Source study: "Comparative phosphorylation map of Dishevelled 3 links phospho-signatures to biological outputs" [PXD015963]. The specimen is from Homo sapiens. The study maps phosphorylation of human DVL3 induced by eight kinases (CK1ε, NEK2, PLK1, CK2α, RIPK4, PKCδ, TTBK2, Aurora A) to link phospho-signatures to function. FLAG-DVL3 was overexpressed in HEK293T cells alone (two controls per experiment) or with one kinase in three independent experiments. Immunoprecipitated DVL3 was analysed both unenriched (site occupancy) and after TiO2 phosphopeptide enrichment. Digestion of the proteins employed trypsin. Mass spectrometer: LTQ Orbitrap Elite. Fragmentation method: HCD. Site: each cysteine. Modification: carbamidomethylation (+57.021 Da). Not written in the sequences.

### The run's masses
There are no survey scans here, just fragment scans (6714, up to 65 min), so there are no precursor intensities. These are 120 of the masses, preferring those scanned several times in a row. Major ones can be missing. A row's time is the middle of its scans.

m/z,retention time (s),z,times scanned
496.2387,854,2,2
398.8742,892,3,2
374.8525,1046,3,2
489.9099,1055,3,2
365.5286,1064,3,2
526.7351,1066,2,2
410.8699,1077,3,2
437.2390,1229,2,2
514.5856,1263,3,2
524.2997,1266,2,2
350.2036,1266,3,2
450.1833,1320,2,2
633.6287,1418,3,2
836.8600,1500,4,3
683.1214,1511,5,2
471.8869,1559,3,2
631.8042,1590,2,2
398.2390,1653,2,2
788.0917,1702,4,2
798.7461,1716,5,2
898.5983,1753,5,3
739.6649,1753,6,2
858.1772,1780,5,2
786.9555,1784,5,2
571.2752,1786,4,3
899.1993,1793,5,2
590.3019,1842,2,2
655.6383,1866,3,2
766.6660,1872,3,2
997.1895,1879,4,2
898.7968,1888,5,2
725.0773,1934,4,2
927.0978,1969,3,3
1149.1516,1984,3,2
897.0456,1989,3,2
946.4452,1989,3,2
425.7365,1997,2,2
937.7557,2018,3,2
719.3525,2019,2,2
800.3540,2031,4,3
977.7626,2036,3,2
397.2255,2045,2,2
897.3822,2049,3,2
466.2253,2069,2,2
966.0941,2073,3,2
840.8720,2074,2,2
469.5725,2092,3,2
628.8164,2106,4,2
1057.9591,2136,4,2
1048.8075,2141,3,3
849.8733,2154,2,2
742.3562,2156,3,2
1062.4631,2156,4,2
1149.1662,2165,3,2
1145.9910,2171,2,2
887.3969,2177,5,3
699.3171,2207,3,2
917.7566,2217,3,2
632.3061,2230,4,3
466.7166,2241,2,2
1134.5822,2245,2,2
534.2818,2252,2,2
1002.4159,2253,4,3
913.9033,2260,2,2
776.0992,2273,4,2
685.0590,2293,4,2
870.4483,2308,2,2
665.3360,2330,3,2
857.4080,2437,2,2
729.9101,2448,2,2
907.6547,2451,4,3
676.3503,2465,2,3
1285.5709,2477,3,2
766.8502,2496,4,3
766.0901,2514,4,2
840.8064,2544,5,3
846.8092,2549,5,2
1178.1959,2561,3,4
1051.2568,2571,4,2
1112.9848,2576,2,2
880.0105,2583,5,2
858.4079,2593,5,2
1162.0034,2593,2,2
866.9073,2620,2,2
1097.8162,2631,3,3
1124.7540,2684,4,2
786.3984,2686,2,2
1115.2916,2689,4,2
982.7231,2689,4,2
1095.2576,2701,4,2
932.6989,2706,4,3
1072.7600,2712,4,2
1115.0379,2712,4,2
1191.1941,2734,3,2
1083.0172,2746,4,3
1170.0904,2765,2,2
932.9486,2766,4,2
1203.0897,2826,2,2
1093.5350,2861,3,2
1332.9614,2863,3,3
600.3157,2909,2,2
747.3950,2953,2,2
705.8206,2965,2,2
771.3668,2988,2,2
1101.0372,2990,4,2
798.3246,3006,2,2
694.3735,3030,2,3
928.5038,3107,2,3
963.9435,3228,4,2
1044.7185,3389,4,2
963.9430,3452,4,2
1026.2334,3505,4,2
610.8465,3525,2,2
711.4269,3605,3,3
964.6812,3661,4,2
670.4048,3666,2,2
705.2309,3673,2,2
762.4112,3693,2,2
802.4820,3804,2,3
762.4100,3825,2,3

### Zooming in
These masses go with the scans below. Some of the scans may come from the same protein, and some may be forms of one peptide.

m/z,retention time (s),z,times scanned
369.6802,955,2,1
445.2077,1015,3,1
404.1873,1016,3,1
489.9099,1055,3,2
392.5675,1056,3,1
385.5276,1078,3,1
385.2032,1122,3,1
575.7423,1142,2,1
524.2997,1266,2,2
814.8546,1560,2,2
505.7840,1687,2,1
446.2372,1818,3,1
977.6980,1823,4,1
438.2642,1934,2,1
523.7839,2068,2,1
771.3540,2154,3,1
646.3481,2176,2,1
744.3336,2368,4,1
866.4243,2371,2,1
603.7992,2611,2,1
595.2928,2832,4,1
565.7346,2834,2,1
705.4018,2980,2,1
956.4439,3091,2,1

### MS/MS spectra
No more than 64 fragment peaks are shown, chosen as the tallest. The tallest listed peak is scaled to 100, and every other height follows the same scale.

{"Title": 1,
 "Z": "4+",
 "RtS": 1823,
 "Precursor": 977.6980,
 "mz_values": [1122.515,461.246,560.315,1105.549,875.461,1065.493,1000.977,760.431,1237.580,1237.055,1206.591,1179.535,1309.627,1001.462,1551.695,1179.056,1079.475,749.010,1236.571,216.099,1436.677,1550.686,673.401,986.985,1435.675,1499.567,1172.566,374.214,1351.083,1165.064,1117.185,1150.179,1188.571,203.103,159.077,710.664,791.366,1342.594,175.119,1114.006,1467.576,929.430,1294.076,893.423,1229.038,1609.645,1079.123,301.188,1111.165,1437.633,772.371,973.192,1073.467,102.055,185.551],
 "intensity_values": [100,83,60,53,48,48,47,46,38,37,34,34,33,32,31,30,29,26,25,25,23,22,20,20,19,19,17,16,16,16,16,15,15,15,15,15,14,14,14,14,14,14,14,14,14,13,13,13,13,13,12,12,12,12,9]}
Possible identities:
- TGGIGDSRPPSFHPHAGGGSQENLDNDTETDSLVSAQR picked at isotope +1	45%
- TGGIGDSRPPSFHPHAGGGSQENLDN(+0.98)DTETDSLVSAQR	35%
The 1 Da shift has two readings: isotope or deamidation.
Protein: Segment polarity protein dishevelled homolog DVL-3 (DVL3, Q92997)
Peak identities, taking the likeliest candidate:
mz,ion
1122.52,b23++
461.25,y4+
560.32,y5+
1105.55,y10+
875.46,y8+
1065.49,b22++
1000.98,b21++
760.43,y7+
1206.59,y11+
1309.63,b13+
1551.70,y14+ isotope
1179.06,b24++
1236.57,b25++
216.10,b3+
1436.68,y13+ isotope
1550.69,y14+
673.40,y6+
1435.68,y13+
1172.57,b12+
374.21,y3+
1351.08,b27++
1188.57,y11-H2O+
159.08,b2+
710.66,b22+++
1342.59,b27-NH3++
175.12,y1+
1114.01,b23-NH3++
893.42,b19++
772.37,b15++
973.19,parent-NH3++++
102.06,Imm-E

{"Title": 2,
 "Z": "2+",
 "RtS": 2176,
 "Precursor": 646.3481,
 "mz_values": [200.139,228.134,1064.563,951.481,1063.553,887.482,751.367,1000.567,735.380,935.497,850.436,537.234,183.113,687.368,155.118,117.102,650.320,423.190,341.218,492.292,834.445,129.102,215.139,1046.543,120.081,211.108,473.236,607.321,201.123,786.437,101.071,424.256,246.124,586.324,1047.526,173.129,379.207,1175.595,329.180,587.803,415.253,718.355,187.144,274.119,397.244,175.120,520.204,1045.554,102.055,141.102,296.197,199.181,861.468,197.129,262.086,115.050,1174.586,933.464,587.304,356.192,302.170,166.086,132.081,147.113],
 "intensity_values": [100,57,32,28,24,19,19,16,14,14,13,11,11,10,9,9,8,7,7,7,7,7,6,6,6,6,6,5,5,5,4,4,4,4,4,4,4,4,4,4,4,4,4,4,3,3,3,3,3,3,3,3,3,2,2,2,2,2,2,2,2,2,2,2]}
Possible identities:
- NIITVTLNM(+15.99)EK	99%
Protein: Segment polarity protein dishevelled homolog DVL-3 (DVL3, Q92997) (or a close relative)
Peak identities:
mz,ion
200.14,a2+
228.13,b2+
1064.56,y9+
951.48,y8+
887.48,y8-CH4SO+
751.37,y6+
1000.57,y9-CH4SO+
850.44,y7+
537.23,y4+
183.11,internal TV-H2O
687.37,y6-CH4SO+
650.32,y5+
423.19,y3+
341.22,b3+
129.10,y1-H2O+
215.14,internal IT
211.11,b2-NH3+
473.24,y4-CH4SO+
201.12,internal TV
786.44,y7-CH4SO+
424.26,b4-H2O+
586.32,y5-CH4SO+
173.13,internal TV-CO
329.18,internal TLN
415.25,internal ITVT
187.14,internal IT-CO
520.20,y4-NH3+
102.06,Imm-E
197.13,internal IT-H2O
262.09,internal NM(+15.99)
933.46,y8-H2O+
302.17,internal TVT
147.11,y1+

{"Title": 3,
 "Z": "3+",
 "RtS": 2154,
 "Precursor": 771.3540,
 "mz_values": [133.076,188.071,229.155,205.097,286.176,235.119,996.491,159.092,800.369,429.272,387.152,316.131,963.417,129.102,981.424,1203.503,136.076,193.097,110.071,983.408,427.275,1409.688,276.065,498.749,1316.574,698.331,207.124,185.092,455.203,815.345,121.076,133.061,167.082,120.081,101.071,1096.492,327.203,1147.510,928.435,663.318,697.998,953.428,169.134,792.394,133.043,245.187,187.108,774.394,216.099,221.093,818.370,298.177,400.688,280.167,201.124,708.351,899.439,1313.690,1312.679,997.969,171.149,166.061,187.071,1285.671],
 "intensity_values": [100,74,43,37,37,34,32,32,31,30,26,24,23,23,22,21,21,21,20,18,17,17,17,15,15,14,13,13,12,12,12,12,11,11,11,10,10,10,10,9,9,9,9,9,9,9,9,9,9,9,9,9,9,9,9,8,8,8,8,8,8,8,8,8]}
Possible identities:
- GYPHLCSICDLPVHSNKEW	99%
Protein: Matrin-3 (MATR3, P43243)
Peak identities:
mz,ion
205.10,y1+
996.49,y8+
159.09,Imm-W
800.37,y6+
316.13,y2-H2O+
1203.50,b10+
136.08,Imm-Y
193.10,a2+
110.07,Imm-H
498.75,y8++
1316.57,b11+
698.33,y17+++ isotope
455.20,b4+
815.35,b7+
928.44,b8+
663.32,y5+
698.00,y17+++
133.04,Imm-C(cam)
221.09,b2+
400.69,y6++
708.35,internal PHLCSI
899.44,y7+
997.97,y16++

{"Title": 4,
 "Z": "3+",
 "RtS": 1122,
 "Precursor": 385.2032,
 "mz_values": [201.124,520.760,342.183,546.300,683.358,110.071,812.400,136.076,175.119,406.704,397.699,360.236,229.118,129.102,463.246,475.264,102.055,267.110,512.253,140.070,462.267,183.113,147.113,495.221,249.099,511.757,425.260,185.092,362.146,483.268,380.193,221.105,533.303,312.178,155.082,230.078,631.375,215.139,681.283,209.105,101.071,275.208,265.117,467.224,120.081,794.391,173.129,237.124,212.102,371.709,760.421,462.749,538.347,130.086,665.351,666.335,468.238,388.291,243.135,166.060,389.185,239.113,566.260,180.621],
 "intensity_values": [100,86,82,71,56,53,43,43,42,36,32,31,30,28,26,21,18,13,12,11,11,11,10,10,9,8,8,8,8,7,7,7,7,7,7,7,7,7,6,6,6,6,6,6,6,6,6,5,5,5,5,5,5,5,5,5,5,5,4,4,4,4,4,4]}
Possible identities:
- LDIEHADGKR	99%
Protein: Neutral alpha-glucosidase AB (GANAB, Q14697)
Peak identities:
mz,ion
201.12,a2+
520.76,y9++
342.18,y6++
546.30,y5+
683.36,y6+
110.07,Imm-H
812.40,y7+
175.12,y1+
406.70,y7++
397.70,y7-H2O++
360.24,y3+
229.12,b2+
463.25,y8++
475.26,y4+
102.06,Imm-E
267.11,internal EH
495.22,internal DIEH
249.10,internal EH-H2O
511.76,y9-H2O++
380.19,internal IEH
215.14,internal IE-CO
209.11,internal HA
794.39,y7-H2O+
665.35,y6-H2O+
666.34,y6-NH3+
243.14,internal IE
239.11,internal EH-CO
180.62,y3++

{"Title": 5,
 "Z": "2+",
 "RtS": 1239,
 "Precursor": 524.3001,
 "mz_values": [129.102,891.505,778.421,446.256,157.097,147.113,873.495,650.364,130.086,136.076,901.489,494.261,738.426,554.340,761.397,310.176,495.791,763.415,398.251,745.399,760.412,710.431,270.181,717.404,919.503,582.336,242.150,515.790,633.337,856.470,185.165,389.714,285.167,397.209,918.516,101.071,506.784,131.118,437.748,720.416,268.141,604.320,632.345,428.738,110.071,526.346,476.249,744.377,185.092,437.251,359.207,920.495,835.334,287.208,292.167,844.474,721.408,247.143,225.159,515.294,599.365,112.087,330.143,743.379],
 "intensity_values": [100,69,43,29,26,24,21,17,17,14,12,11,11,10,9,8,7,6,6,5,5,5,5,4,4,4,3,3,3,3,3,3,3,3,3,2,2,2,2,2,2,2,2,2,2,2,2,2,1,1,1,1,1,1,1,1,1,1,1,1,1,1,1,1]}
Possible identities:
- GVLQRPSYK	99%
Protein: Segment polarity protein dishevelled homolog DVL-3 (DVL3, Q92997)
Peak identities:
mz,ion
129.10,a2+
891.51,y7+
778.42,y6+
446.26,y7++
157.10,b2+
147.11,y1+
873.50,y7-H2O+
650.36,y5+
130.09,y1-NH3+
136.08,Imm-Y
901.49,b8+
494.26,y4+
738.43,b7+
554.34,b5+
761.40,y6-NH3+
310.18,y2+
495.79,y8++
398.25,internal LQR
760.41,y6-H2O+
710.43,a7+
270.18,b3+
242.15,internal LQ
515.79,parent-NH3++
633.34,y5-NH3+
389.71,y6++
285.17,internal QR
397.21,y3+
101.07,Imm-Q
720.42,b7-H2O+
526.35,a5+
476.25,y4-H2O+
185.09,internal PS
437.25,y7-H2O++
292.17,y2-H2O+
515.29,parent-H2O++
112.09,Imm-R-NH3

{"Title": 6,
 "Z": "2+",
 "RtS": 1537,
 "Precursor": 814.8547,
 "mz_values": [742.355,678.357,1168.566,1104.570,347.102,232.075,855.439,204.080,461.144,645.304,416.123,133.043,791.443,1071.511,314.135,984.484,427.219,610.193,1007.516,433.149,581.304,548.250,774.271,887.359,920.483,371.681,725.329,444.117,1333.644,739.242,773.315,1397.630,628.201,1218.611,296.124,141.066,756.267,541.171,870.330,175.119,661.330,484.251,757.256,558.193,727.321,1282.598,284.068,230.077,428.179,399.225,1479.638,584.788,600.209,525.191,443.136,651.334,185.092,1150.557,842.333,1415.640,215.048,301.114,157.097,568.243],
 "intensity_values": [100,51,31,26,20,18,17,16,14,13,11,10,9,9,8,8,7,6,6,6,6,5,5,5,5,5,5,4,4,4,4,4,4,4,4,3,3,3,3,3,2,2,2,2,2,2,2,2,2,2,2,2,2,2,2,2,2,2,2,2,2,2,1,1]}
Possible identities:
- CADNPSELPPPM(+15.99)ER	99%
Protein: Segment polarity protein dishevelled homolog DVL-3 (DVL3, Q92997)
Peak identities:
mz,ion
742.36,y6+
678.36,y6-CH4SO+
1168.57,y10+
1104.57,y10-CH4SO+
347.10,b3+
232.08,b2+
855.44,y7+
204.08,a2+
461.14,b4+
645.30,y5+
133.04,a1+
791.44,y7-CH4SO+
1071.51,y9+
314.14,internal PSE
984.48,y8+
427.22,internal PSEL
1007.52,y9-CH4SO+
433.15,a4+
581.30,y5-CH4SO+
548.25,y4+
774.27,b7+
887.36,b8+
920.48,y8-CH4SO+
725.33,y6-NH3+
444.12,b4-NH3+
1333.64,y12-CH4SO+
1397.63,y12+
628.20,b6-NH3+
1218.61,y11-CH4SO+
296.12,internal PSE-H2O
756.27,b7-H2O+
541.17,b5-NH3+
870.33,b8-NH3+
175.12,y1+
484.25,y4-CH4SO+
558.19,b5+
1282.60,y11+
230.08,internal DN
428.18,internal NPSE
584.79,y10++
443.14,b4-H2O+
185.09,internal PS
1150.56,y10-H2O+
301.11,internal ADN
157.10,internal PS-CO
568.24,internal PPPM(+15.99)E

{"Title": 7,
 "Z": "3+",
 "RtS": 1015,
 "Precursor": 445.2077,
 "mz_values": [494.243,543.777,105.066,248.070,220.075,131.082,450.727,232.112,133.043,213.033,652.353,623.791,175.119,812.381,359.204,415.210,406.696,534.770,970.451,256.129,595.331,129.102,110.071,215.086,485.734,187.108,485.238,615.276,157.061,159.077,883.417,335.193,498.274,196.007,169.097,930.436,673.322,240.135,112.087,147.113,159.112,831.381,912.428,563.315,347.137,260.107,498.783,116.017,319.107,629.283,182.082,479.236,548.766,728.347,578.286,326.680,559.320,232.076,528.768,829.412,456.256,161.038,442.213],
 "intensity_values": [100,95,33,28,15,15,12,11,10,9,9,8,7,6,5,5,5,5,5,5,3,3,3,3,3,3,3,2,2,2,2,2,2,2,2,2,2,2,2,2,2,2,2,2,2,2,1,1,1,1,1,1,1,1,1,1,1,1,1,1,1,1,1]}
Possible identities:
- SCVSACGPRPSR	99%
Protein: Keratin, type II cuticular Hb3 (KRT83, P78385) (or a close relative), a common contaminant
Peak identities:
mz,ion
494.24,y9++
543.78,y10++
248.07,b2+
220.08,a2+
131.08,internal SA-CO
450.73,y8++
232.11,internal CV-CO
133.04,Imm-C(cam)
652.35,y6-NH3+
623.79,y11++
175.12,y1+
812.38,y7-NH3+
359.20,y3+
415.21,y7++
406.70,y7-NH3++
534.77,y10-H2O++
970.45,y9-NH3+
595.33,y5-NH3+
485.73,y9-NH3++
187.11,internal VS
485.24,y9-H2O++
615.28,y11-NH3++
159.08,internal SA
883.42,y8-NH3+
335.19,y6++
498.27,y4-NH3+
169.10,internal VS-H2O
112.09,Imm-R-NH3
159.11,internal VS-CO
347.14,b3+
260.11,internal CV
319.11,internal SAC
326.68,y6-NH3++
232.08,internal AC
829.41,y7+
442.21,y8-NH3++

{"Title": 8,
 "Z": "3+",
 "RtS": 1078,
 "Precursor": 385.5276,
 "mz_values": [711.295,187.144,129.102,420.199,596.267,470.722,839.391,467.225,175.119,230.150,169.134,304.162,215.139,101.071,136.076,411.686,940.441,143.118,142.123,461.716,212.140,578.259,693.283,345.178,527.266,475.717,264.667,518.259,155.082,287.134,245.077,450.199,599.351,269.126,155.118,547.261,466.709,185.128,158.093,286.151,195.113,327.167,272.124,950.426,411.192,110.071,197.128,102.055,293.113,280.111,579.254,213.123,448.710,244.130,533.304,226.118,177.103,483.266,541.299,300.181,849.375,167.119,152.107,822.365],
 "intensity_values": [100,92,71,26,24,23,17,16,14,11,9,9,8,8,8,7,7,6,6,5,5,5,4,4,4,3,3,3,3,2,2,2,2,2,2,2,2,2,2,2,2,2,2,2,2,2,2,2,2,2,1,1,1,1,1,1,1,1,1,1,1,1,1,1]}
Possible identities:
- TLTKDEYER	99%
Peak identities:
mz,ion
711.30,y5+
187.14,a2+
420.20,y6++
596.27,y4+
470.72,y7++
839.39,y6+
467.23,y3+
175.12,y1+
230.15,internal TK
304.16,y2+
215.14,b2+
136.08,Imm-Y
411.69,y6-NH3++
940.44,y7+
461.72,y7-H2O++
212.14,internal TK-H2O
578.26,y4-H2O+
693.28,y5-H2O+
345.18,internal TKD
527.27,y8++
518.26,y8-H2O++
287.13,y2-NH3+
245.08,internal DE
450.20,y3-NH3+
158.09,y1-NH3+
286.15,y2-H2O+
327.17,internal TKD-H2O
411.19,y6-H2O++
197.13,b2-H2O+
102.06,Imm-E
293.11,internal EY
244.13,internal KD
541.30,b5-H2O+
822.37,y6-NH3+

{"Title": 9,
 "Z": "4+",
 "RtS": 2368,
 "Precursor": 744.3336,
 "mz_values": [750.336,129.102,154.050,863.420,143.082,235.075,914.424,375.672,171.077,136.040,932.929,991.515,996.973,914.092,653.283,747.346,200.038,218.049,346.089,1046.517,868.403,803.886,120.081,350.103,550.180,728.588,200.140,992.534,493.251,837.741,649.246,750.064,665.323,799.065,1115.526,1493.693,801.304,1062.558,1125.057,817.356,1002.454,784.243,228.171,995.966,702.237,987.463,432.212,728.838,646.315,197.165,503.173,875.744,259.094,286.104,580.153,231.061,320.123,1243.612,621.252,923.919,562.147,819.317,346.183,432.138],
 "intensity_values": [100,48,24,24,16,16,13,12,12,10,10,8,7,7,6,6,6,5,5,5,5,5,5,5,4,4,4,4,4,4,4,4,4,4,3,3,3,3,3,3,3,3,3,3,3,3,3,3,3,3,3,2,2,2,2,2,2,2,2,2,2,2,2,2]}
Possible identities:
- SM(+15.99)DDDFGVVKEEISDDNAKLPCFNGR	99%
Protein: Segment polarity protein dishevelled homolog DVL-3 (DVL3, Q92997)
Peak identities:
mz,ion
750.34,y6+
863.42,y7+
235.08,b2+
914.42,y24+++ isotope
375.67,y6++
171.08,b2-CH4SO+
932.93,y16++
991.52,y8+
996.97,y17++
914.09,y24+++
653.28,y5+
747.35,y13++
346.09,internal DDD
1046.52,y18++
868.40,y15++
803.89,y14++
120.08,Imm-F
350.10,b3+
200.14,internal AK
493.25,y4+
799.07,y21+++
1493.69,y13+
1062.56,y9+
784.24,b7+
228.17,internal VK
432.21,y7++
646.32,y11++
875.74,y23+++
259.09,internal EE
286.10,b3-CH4SO+
580.15,b5+
231.06,internal DD
320.12,internal DFG
923.92,y16-H2O++
562.15,b5-H2O+
819.32,b8-CH4SO+
346.18,y3+
432.14,internal SDDN

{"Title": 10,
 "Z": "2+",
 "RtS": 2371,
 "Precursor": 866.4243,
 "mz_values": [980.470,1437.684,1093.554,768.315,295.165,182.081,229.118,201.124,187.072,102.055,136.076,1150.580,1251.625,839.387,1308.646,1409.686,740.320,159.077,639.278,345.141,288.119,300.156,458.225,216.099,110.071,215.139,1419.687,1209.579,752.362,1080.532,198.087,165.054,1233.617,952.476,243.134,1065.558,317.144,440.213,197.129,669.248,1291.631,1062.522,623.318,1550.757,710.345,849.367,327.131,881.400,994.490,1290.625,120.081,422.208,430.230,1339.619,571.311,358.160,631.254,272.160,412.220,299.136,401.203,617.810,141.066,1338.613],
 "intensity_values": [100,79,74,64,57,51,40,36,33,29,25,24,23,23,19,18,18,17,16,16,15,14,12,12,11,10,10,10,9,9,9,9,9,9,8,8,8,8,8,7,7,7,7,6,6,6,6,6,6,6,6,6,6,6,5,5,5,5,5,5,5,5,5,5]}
Possible identities:
- VEESGEHVILGTGELY	99%
Protein: 116 kDa U5 small nuclear ribonucleoprotein component (EFTUD2, Q15029)
Peak identities:
mz,ion
980.47,b9+
1437.68,b14+
1093.55,b10+
768.32,b7+
295.17,y2+
182.08,y1+
229.12,b2+
201.12,a2+
187.07,internal GE
102.06,Imm-E
136.08,Imm-Y
1150.58,b11+
1251.63,b12+
1308.65,b13+
1409.69,a14+
740.32,a7+
159.08,internal GT
345.14,internal GTGE
288.12,internal TGE
300.16,internal GEL
216.10,internal GTG
110.07,Imm-H
215.14,internal EL-CO
1419.69,b14-H2O+
752.36,y14++
198.09,internal GTG-H2O
1233.62,b12-H2O+
952.48,a9+
243.13,internal EL
1065.56,a10+
1291.63,b13-H2O+ isotope
1550.76,b15+
710.35,b14-H2O++
849.37,b8-H2O+
1290.63,b13-H2O+
358.16,b3+
631.25,b6+
272.16,internal LGT
401.20,internal TGEL
141.07,internal GT-H2O

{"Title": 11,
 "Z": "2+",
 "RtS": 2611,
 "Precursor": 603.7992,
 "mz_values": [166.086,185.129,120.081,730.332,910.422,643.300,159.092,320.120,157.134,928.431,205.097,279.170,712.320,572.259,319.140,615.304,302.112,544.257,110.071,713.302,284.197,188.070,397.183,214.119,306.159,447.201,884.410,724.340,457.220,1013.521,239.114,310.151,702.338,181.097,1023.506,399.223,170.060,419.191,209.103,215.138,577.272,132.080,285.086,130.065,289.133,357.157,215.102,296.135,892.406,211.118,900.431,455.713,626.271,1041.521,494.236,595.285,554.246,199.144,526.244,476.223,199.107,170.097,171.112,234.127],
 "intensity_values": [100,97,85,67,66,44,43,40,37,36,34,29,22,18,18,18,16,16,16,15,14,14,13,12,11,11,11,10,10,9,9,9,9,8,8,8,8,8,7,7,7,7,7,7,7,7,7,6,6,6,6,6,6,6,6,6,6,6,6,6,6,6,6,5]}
Possible identities:
- WFTHASPTLF	99%
Protein: Ribonucleoside-diphosphate reductase large subunit (RRM1, P23921)
Peak identities:
mz,ion
166.09,y1+
120.08,Imm-F
730.33,b6+
910.42,b8-H2O+
643.30,b5+
159.09,Imm-W
928.43,b8+
279.17,y2+
712.32,b6-H2O+
572.26,b4+
615.30,a5+
110.07,Imm-H
397.18,internal THAS
306.16,a2+
457.22,internal FTHA
1013.52,a9+
239.11,internal TH
310.15,internal THA
702.34,a6+
181.10,internal PT-H2O
1023.51,b9-H2O+
399.22,internal SPTL
209.10,internal HA
215.14,internal TL
296.14,internal HAS
211.12,internal TH-CO
900.43,a8+
455.71,b8-H2O++
1041.52,b9+
595.29,parent-NH3++
554.25,b4-H2O+
199.11,internal PT
171.11,internal PT-CO

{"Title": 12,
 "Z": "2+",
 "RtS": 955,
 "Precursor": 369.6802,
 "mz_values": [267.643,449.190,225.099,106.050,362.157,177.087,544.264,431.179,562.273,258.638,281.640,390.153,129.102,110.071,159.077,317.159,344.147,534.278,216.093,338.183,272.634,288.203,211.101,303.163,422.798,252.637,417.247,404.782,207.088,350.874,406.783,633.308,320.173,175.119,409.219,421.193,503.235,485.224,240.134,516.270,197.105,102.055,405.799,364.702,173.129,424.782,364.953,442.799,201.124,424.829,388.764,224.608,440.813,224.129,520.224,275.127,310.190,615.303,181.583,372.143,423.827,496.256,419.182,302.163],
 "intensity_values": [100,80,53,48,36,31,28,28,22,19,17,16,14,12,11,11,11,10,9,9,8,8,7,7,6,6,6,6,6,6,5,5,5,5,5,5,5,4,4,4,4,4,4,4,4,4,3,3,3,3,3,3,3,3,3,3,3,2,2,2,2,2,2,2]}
Possible identities:
- SHHSLAS	95%
Protein: Segment polarity protein dishevelled homolog DVL-3 (DVL3, Q92997) (or a close relative)
Peak identities:
mz,ion
449.19,b4+
225.10,b2+
106.05,y1+
362.16,b3+
177.09,y2+
544.26,b5-H2O+
431.18,b4-H2O+
562.27,b5+
281.64,b5++
110.07,Imm-H
159.08,y2-H2O+
317.16,b6++
344.15,b3-H2O+
534.28,a5+
216.09,b4-H2O++
338.18,internal HSL
272.63,b5-H2O++
207.09,b2-H2O+
633.31,b6+
320.17,internal HSL-H2O
409.22,internal HSLA
421.19,a4+
197.11,a2+
173.13,internal SL-CO
201.12,internal SL
275.13,internal HH
615.30,b6-H2O+
496.26,y5-H2O+

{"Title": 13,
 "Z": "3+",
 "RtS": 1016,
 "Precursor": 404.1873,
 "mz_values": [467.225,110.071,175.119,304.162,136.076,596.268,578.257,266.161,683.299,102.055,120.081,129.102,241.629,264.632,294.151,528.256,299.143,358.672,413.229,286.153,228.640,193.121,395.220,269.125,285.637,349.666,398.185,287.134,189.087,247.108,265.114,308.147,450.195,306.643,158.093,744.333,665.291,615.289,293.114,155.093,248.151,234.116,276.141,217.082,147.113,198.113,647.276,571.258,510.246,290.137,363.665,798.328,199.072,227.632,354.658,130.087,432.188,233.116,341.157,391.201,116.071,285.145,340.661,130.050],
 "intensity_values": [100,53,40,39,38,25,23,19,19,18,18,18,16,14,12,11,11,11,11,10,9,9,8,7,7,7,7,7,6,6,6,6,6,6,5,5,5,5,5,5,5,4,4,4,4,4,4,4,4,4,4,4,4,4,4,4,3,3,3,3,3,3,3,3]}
Possible identities:
- HKFDSEYER	99%
Protein: Matrin-3 (MATR3, P43243)
Peak identities:
mz,ion
467.23,y3+
110.07,Imm-H
175.12,y1+
304.16,y2+
136.08,Imm-Y
596.27,y4+
578.26,y4-H2O+
266.16,b2+
683.30,y5+
102.06,Imm-E
120.08,Imm-F
264.63,b4++
528.26,b4+
299.14,b5-H2O++
413.23,b3+
286.15,y2-H2O+
395.22,b3-H2O+
398.19,parent-H2O+++
287.13,y2-NH3+
189.09,internal SE-CO
308.15,b5++
450.20,y3-NH3+
158.09,y1-NH3+
744.33,b6+
665.29,y5-H2O+
615.29,b5+
293.11,internal EY
248.15,b2-H2O+
234.12,y3++
217.08,internal SE
198.11,b3-H2O++
510.25,b4-H2O+
363.67,b6-H2O++
798.33,y6+
199.07,internal SE-H2O

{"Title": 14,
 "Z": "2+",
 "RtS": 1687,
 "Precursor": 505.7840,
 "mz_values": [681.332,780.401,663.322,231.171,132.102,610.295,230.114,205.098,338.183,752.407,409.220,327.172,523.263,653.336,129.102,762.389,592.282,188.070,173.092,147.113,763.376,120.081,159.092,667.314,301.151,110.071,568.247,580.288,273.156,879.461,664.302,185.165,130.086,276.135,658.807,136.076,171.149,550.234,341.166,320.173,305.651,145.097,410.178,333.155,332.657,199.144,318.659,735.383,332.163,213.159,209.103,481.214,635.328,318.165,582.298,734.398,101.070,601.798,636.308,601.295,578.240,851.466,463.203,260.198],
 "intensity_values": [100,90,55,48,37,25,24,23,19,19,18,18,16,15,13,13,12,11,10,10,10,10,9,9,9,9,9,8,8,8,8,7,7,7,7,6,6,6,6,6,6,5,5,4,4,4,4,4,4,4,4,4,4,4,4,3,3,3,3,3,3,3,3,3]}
Possible identities:
- LSHANSAVVL	99%
Protein: AP-2 complex subunit beta (AP2B1, P63010) (or a close relative)
Peak identities:
mz,ion
681.33,b7+
780.40,b8+
663.32,b7-H2O+
231.17,y2+
132.10,y1+
610.30,b6+
338.18,b3+
752.41,a8+
409.22,b4+
523.26,b5+
653.34,a7+
762.39,b8-H2O+
592.28,b6-H2O+
763.38,b8-NH3+
110.07,Imm-H
879.46,b9+
664.30,b7-NH3+
171.15,internal VV-CO
341.17,b7++
320.17,b3-H2O+
305.65,b6++
410.18,internal SHAN
332.66,b7-NH3++
199.14,internal VV
332.16,b7-H2O++
213.16,y2-H2O+
209.10,internal HA
582.30,a6+

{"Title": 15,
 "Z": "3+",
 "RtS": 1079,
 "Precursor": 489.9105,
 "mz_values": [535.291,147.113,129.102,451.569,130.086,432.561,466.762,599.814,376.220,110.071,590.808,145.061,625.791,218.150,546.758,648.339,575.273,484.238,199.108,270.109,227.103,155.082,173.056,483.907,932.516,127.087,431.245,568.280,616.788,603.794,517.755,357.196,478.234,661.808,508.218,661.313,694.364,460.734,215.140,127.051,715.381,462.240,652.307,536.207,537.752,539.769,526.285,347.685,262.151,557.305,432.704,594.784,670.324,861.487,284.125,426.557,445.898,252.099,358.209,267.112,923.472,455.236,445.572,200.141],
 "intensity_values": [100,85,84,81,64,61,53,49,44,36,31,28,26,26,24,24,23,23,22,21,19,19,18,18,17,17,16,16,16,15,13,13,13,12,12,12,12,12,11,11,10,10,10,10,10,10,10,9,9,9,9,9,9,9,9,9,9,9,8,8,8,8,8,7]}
Possible identities:
- DGPEHATRLN(+0.98)GTAK	98%
Protein: Segment polarity protein dishevelled homolog DVL-3 (DVL3, Q92997)
Peak identities:
mz,ion
535.29,y10++
147.11,y1+
129.10,y1-H2O+
451.57,y13+++
130.09,y1-NH3+
432.56,y12+++
466.76,y9++
599.81,y11++
376.22,y4+
110.07,Imm-H
590.81,y11-H2O++
145.06,a2+
625.79,b12++
218.15,y2+
546.76,b10++
648.34,y12++
575.27,b11++
484.24,parent-NH3+++
199.11,internal PE-CO
270.11,b3+
227.10,internal PE
155.08,internal GP
173.06,b2+
483.91,parent-H2O+++
932.52,y9+
127.09,internal GP-CO
431.25,y8++
616.79,b12-H2O++
508.22,a5+
661.31,b13++
652.31,b13-H2O++
536.21,b5+
537.75,b10-H2O++
526.29,y10-H2O++
432.70,b8++
861.49,y8+
284.13,internal GPE
252.10,b3-H2O+
358.21,y4-H2O+
267.11,internal EH
200.14,y2-H2O+

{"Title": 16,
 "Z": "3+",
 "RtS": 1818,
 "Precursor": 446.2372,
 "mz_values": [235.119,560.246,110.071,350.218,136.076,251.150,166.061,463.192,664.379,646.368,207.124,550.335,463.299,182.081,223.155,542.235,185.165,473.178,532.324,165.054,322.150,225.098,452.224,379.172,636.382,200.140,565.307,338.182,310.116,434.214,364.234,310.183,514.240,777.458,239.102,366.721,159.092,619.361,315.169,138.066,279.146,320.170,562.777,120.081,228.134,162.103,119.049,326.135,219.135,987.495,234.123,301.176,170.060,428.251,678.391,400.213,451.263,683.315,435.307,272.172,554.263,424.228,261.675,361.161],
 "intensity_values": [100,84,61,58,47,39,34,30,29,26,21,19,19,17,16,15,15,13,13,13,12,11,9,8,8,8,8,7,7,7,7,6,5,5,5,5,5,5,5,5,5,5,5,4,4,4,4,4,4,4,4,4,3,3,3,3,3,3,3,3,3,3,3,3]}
Possible identities:
- VIHLSNLPHSGY	99%
Protein: Matrin-3 (MATR3, P43243)
Peak identities:
mz,ion
235.12,internal PH
560.25,y5+
110.07,Imm-H
350.22,b3+
136.08,Imm-Y
251.15,internal IH
463.19,y4+
664.38,b6+
646.37,b6-H2O+
207.12,internal PH-CO
550.34,b5+
463.30,b4+
182.08,y1+
223.16,internal IH-CO
542.24,y5-H2O+
185.17,a2+
532.32,b5-H2O+
322.15,internal PHS
225.10,internal HS
452.22,internal HLSN
379.17,internal PHSG
636.38,a6+
200.14,internal NL-CO
338.18,internal HLS
364.23,internal IHL
777.46,b7+
239.10,y2+
315.17,internal LSN
320.17,internal HLS-H2O
562.78,y10++
228.13,internal NL
326.14,y3+
987.50,y9+
428.25,internal LSNL
451.26,internal IHLS
435.31,a4+
554.26,y10-NH3++

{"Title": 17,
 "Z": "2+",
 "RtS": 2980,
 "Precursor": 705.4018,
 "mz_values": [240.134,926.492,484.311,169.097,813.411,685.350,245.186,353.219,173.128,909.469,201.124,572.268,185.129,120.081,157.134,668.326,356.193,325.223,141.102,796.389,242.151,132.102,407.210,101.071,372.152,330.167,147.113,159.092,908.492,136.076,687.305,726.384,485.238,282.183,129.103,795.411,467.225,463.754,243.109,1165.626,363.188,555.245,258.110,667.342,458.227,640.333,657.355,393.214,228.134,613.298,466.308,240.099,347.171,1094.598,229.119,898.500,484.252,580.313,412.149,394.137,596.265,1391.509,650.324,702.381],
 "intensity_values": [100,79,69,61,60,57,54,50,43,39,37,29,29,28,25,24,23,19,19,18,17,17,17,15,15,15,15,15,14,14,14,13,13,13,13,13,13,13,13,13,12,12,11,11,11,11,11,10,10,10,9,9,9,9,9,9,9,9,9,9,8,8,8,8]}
Possible identities:
- SLEQNIQLPAALL	99%
Protein: DNA replication licensing factor MCM7 (MCM7, P33993)
Peak identities:
mz,ion
240.13,internal PAA
926.49,b8+
484.31,y5+
169.10,internal PA
813.41,b7+
685.35,b6+
245.19,y2+
353.22,internal LPAA
173.13,a2+
909.47,b8-NH3+
201.12,b2+
572.27,b5+
185.13,internal AL
157.13,internal AL-CO
668.33,b6-NH3+
356.19,internal QNI
141.10,internal PA-CO
796.39,b7-NH3+
242.15,internal IQ
132.10,y1+
101.07,Imm-Q
372.15,internal EQN
330.17,b3+
908.49,b8-H2O+
485.24,internal LEQN
282.18,internal LPA
795.41,b7-H2O+
243.11,internal QN
1165.63,b11+
555.25,b5-NH3+
258.11,internal EQ
667.34,b6-H2O+
458.23,b4+
657.36,a6+
228.13,internal NI
240.10,internal EQ-H2O
1094.60,b10+
898.50,a8+
484.25,internal QNIQ

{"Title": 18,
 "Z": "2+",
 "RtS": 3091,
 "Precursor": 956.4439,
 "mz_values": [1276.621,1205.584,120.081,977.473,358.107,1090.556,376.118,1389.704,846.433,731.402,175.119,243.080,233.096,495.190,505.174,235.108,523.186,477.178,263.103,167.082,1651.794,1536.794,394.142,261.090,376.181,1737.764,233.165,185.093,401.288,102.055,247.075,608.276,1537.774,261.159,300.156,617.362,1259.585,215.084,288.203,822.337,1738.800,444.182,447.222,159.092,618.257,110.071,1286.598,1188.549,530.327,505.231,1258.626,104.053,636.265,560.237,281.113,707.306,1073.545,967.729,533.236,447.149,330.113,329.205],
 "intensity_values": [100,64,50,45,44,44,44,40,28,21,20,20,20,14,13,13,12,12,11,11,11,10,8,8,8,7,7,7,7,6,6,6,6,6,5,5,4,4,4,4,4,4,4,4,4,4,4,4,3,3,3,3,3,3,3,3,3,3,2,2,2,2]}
Possible identities:
- EMDFLADLMDNSELIR	99%
Protein: 116 kDa U5 small nuclear ribonucleoprotein component (EFTUD2, Q15029)
Peak identities:
mz,ion
1276.62,y11+
1205.58,y10+
120.08,Imm-F
977.47,y8+
358.11,b3-H2O+
1090.56,y9+
376.12,b3+
1389.70,y12+
846.43,y7+
731.40,y6+
175.12,y1+
243.08,b2-H2O+
233.10,a2+
495.19,a4+
505.17,b4-H2O+
235.11,internal DF-CO
523.19,b4+
263.10,internal DF
1651.79,y14+
394.14,internal MDF
261.09,b2+
1737.76,b15+
233.17,internal FL-CO
401.29,y3+
102.06,a1+
247.08,internal MD
608.28,a5+
261.16,internal FL
300.16,internal LAD
617.36,y5+
1259.59,y11-NH3+
288.20,y2+
822.34,b7+
447.22,internal DFLA
618.26,b5-H2O+
1188.55,y10-NH3+
530.33,y4+
104.05,Imm-M
636.27,b5+
707.31,b6+

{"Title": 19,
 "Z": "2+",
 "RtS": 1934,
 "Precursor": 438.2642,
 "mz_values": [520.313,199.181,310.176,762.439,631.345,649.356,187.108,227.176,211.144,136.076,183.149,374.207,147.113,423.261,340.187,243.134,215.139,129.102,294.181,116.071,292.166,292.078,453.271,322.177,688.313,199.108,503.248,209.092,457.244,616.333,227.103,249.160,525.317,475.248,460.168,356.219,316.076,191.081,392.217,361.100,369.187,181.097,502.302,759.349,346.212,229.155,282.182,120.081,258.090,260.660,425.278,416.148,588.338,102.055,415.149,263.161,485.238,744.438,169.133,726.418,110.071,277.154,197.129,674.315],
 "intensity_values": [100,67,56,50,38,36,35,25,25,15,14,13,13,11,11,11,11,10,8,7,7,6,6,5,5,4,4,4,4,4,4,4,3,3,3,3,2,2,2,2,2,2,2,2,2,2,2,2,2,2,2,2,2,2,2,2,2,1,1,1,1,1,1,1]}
Possible identities:
- ILEPLYK	99%
Protein: 116 kDa U5 small nuclear ribonucleoprotein component (EFTUD2, Q15029)
Peak identities:
mz,ion
520.31,y4+
199.18,a2+
310.18,y2+
762.44,y6+
631.35,y5-H2O+
649.36,y5+
227.18,b2+
211.14,internal PL
136.08,Imm-Y
183.15,internal PL-CO
374.21,internal PLY
147.11,y1+
423.26,y3+
340.19,internal LEP
243.13,internal LE
215.14,internal LE-CO
129.10,y1-H2O+
292.17,y2-H2O+
453.27,b4+
322.18,internal LEP-H2O
199.11,internal EP-CO
503.25,internal EPLY
209.09,internal EP-H2O
227.10,internal EP
249.16,internal LY-CO
356.22,b3+
502.30,y4-H2O+
260.66,y4++
425.28,a4+
102.06,Imm-E
277.15,internal LY

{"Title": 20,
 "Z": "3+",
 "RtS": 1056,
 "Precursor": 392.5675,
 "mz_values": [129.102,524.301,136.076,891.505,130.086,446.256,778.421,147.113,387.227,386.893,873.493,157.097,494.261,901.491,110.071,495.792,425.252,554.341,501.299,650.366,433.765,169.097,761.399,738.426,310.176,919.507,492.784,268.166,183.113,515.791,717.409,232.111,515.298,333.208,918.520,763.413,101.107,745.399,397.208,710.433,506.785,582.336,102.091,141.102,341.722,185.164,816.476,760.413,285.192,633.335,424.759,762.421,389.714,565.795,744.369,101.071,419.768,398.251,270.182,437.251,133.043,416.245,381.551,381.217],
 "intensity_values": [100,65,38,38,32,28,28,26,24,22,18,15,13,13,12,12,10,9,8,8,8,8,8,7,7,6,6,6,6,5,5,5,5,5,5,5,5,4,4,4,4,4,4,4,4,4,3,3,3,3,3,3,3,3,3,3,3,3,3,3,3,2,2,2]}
Relative to scan 5, this peptide measures about 128.10 Da heavier. Recurring here: scan 5's y3+, y4+, y5+, y6+, y6++, y7+, y7++ and y8++. Moved by the same mass: that scan's b2+ to 285.19 (b3+ here).
Possible identities:
- KGVLQRPSYK	99%
Protein: Segment polarity protein dishevelled homolog DVL-3 (DVL3, Q92997)
Peak identities:
mz,ion
129.10,y1-H2O+
524.30,y9++
136.08,Imm-Y
891.51,y7+
130.09,y1-NH3+
446.26,y7++
778.42,y6+
147.11,y1+
387.23,parent-NH3+++ isotope
386.89,parent-NH3+++
873.49,y7-H2O+
157.10,internal GV
494.26,y4+
495.79,y8++
425.25,b8-NH3++
650.37,y5+
433.77,b8++
169.10,b2-NH3+
761.40,y6-NH3+
310.18,y2+
268.17,b3-NH3+
515.79,y9-NH3++
515.30,b9++
333.21,b6-NH3++
101.11,a1+
397.21,y3+
506.79,b9-NH3++
341.72,b6++
760.41,y6-H2O+
285.19,b3+
633.34,y5-NH3+
424.76,b8-H2O++
389.71,y6++
101.07,Imm-Q
398.25,internal LQR
270.18,internal GVL
437.25,y7-H2O++

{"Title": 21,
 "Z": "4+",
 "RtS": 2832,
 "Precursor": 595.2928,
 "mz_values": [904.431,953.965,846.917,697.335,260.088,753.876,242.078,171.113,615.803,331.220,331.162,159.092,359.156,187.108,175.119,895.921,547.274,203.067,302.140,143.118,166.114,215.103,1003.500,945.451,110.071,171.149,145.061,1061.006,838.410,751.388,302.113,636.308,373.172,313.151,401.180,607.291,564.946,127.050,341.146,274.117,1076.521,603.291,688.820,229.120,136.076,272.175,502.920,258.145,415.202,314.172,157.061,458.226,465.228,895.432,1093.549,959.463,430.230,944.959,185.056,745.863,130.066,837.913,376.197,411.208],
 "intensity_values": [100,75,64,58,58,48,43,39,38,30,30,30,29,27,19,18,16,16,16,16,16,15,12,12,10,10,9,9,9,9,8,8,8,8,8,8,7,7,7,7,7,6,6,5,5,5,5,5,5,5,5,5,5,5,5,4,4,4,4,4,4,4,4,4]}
Possible identities:
- IGSDVVDWLYHNVEGFTDRR	99%
Protein: Segment polarity protein dishevelled homolog DVL-3 (DVL3, Q92997)
Peak identities:
mz,ion
904.43,y14++
953.97,y15++
846.92,y13++
697.34,y11++
260.09,internal GSD
753.88,y12++
242.08,internal GSD-H2O
171.11,b2+
615.80,y10++
331.22,y2+
159.09,Imm-W
359.16,internal GSDV
187.11,internal DV-CO
175.12,y1+
895.92,y14-NH3++
547.27,y9++
203.07,internal SD
143.12,a2+
166.11,y2++
215.10,internal DV
1003.50,y16++
945.45,y15-NH3++
110.07,Imm-H
145.06,internal GS
1061.01,y17++
838.41,y13-NH3++
751.39,y6+
302.11,internal DW
636.31,y15+++
373.17,b4+
401.18,internal VDW
607.29,y10-NH3++
564.95,y13+++
127.05,internal GS-H2O
274.12,internal DW-CO
1076.52,y9-NH3+
603.29,y14+++
688.82,y11-NH3++
229.12,internal VE
136.08,Imm-Y
502.92,y12+++
258.15,b3+
314.17,internal DVV
465.23,y11+++
895.43,y14-H2O++
1093.55,y9+
944.96,y15-H2O++
185.06,internal SD-H2O
837.91,y13-H2O++
376.20,y6++

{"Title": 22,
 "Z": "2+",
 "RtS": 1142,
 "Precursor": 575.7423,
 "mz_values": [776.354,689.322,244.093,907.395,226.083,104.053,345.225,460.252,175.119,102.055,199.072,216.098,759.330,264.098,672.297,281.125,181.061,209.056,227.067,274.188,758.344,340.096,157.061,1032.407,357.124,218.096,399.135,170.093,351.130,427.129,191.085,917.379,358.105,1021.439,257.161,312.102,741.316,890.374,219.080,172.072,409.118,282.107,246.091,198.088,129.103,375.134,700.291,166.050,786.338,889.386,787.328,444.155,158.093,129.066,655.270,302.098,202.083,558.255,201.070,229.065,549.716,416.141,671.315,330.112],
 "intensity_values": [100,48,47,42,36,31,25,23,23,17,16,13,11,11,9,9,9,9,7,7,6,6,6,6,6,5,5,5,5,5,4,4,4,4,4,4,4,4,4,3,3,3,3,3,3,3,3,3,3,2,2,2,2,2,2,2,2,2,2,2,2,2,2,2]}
Possible identities:
- ENMSNDDAVR	99%
Protein: Segment polarity protein dishevelled homolog DVL-3 (DVL3, Q92997) (or a close relative)
Peak identities:
mz,ion
776.35,y7+
689.32,y6+
244.09,b2+
907.40,y8+
226.08,b2-H2O+
104.05,Imm-M
345.23,y3+
460.25,y4+
175.12,y1+
102.06,a1+
216.10,a2+
759.33,y7-NH3+
672.30,y6-NH3+
227.07,b2-NH3+
274.19,y2+
758.34,y7-H2O+
357.12,b3-H2O+
218.10,internal NM-CO
191.09,internal MS-CO
358.11,b3-NH3+
1021.44,y9+
257.16,y2-NH3+
890.37,y8-NH3+
219.08,internal MS
246.09,internal NM
375.13,b3+
889.39,y8-H2O+
444.16,b4-H2O+
158.09,y1-NH3+
302.10,internal DDA
202.08,internal SN
558.26,y5-NH3+
201.07,internal MS-H2O
416.14,internal NDDA
671.32,y6-H2O+

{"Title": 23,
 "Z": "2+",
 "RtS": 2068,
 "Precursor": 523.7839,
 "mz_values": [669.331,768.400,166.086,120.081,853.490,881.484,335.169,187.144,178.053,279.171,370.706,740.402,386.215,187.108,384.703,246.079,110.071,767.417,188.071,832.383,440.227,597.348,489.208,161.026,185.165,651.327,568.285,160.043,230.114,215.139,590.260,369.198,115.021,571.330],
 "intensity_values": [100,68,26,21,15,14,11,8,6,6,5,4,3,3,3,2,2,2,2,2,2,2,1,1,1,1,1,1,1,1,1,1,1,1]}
Possible identities:
- TQRPADVIF	99%
Protein: DNA replication licensing factor MCM7 (MCM7, P33993)
Peak identities:
mz,ion
669.33,b6+
768.40,b7+
166.09,y1+
120.08,Imm-F
853.49,a8+
881.48,b8+
335.17,b6++
279.17,y2+
740.40,a7+
386.22,b3+
384.70,b7++
440.23,internal RPAD
651.33,b6-H2O+
230.11,b2+

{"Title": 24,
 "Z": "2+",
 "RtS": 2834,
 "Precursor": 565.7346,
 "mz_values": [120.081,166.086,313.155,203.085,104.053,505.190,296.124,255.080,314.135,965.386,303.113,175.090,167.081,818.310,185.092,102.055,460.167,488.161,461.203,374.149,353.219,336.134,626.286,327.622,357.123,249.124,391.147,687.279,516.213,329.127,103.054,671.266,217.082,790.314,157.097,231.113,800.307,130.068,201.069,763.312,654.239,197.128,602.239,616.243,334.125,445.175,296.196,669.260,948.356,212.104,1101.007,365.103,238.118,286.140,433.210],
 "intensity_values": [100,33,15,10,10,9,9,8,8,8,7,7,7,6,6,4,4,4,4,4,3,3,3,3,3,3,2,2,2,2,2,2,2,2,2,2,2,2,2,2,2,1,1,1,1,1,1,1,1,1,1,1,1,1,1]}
Possible identities:
- MAMGNPSEFF	99%
Protein: Segment polarity protein dishevelled homolog DVL-3 (DVL3, Q92997) (or a close relative)
Peak identities:
mz,ion
120.08,Imm-F
166.09,y1+
313.16,y2+
203.09,b2+
104.05,Imm-M
505.19,b5+
296.12,internal PSE-H2O
314.14,internal PSE
965.39,b9+
303.11,internal MGN
175.09,a2+
167.08,internal PS-H2O
818.31,b8+
185.09,internal PS
102.06,Imm-E
488.16,b5-NH3+
461.20,internal PSEF
374.15,internal AMGN
626.29,y5+
391.15,b4+
671.27,b7-H2O+
217.08,internal SE
157.10,internal PS-CO
800.31,b8-H2O+
602.24,b6+
334.13,b3+
948.36,b9-NH3+
212.10,internal NP

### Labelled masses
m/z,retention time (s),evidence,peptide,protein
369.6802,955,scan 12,SHHSLAS,DVL3 (or a close relative)
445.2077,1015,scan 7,SCVSACGPRPSR,"KRT83 (or a close relative), a contaminant"
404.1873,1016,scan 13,HKFDSEYER,MATR3
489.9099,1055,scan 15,DGPEHATRLN(+0.98)GTAK,DVL3
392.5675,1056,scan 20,KGVLQRPSYK,DVL3
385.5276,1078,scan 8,TLTKDEYER,-
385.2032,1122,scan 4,LDIEHADGKR,GANAB
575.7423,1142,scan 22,ENMSNDDAVR,DVL3 (or a close relative)
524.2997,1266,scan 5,GVLQRPSYK,DVL3
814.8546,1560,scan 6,CADNPSELPPPM(+15.99)ER,DVL3
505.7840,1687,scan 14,LSHANSAVVL,AP2B1 (or a close relative)
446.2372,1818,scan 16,VIHLSNLPHSGY,MATR3
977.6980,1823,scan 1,TGGIGDSRPPSFHPHAGGGSQENLDNDTETDSLVSAQR picked at isotope +1 (uncertain),DVL3
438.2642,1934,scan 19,ILEPLYK,EFTUD2
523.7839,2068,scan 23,TQRPADVIF,MCM7
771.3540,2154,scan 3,GYPHLCSICDLPVHSNKEW,MATR3
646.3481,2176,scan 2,NIITVTLNM(+15.99)EK,DVL3 (or a close relative)
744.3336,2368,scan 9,SM(+15.99)DDDFGVVKEEISDDNAKLPCFNGR,DVL3
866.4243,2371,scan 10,VEESGEHVILGTGELY,EFTUD2
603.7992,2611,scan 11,WFTHASPTLF,RRM1
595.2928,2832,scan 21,IGSDVVDWLYHNVEGFTDRR,DVL3
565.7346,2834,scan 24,MAMGNPSEFF,DVL3 (or a close relative)
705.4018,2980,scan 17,SLEQNIQLPAALL,MCM7
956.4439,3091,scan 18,EMDFLADLMDNSELIR,EFTUD2

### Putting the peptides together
- Scans 1, 2, 5, 6, 9, 12, 15, 20, 21, 22 and 24: 11 peptides of Segment polarity protein dishevelled homolog DVL-3 (DVL3, Q92997). These scans cover residues 34-43, 48-73, 92-143, 150-163, 246-256, 308-317, 443-462, 636-642 and 703-712 of its 716 residues. 4 of the peptides could also come from a close relative.
- Scans 3, 13 and 16: 3 peptides of Matrin-3 (MATR3, P43243). These scans cover residues 244-252, 288-306 and 497-508 of its 847 residues.
- Scans 10, 18 and 19: 3 peptides of 116 kDa U5 small nuclear ribonucleoprotein component (EFTUD2, Q15029). These scans cover residues 115-130, 373-379 and 621-636 of its 972 residues.
- Scans 17 and 23: 2 peptides of DNA replication licensing factor MCM7 (MCM7, P33993). These scans cover residues 500-512 and 654-662 of its 719 residues.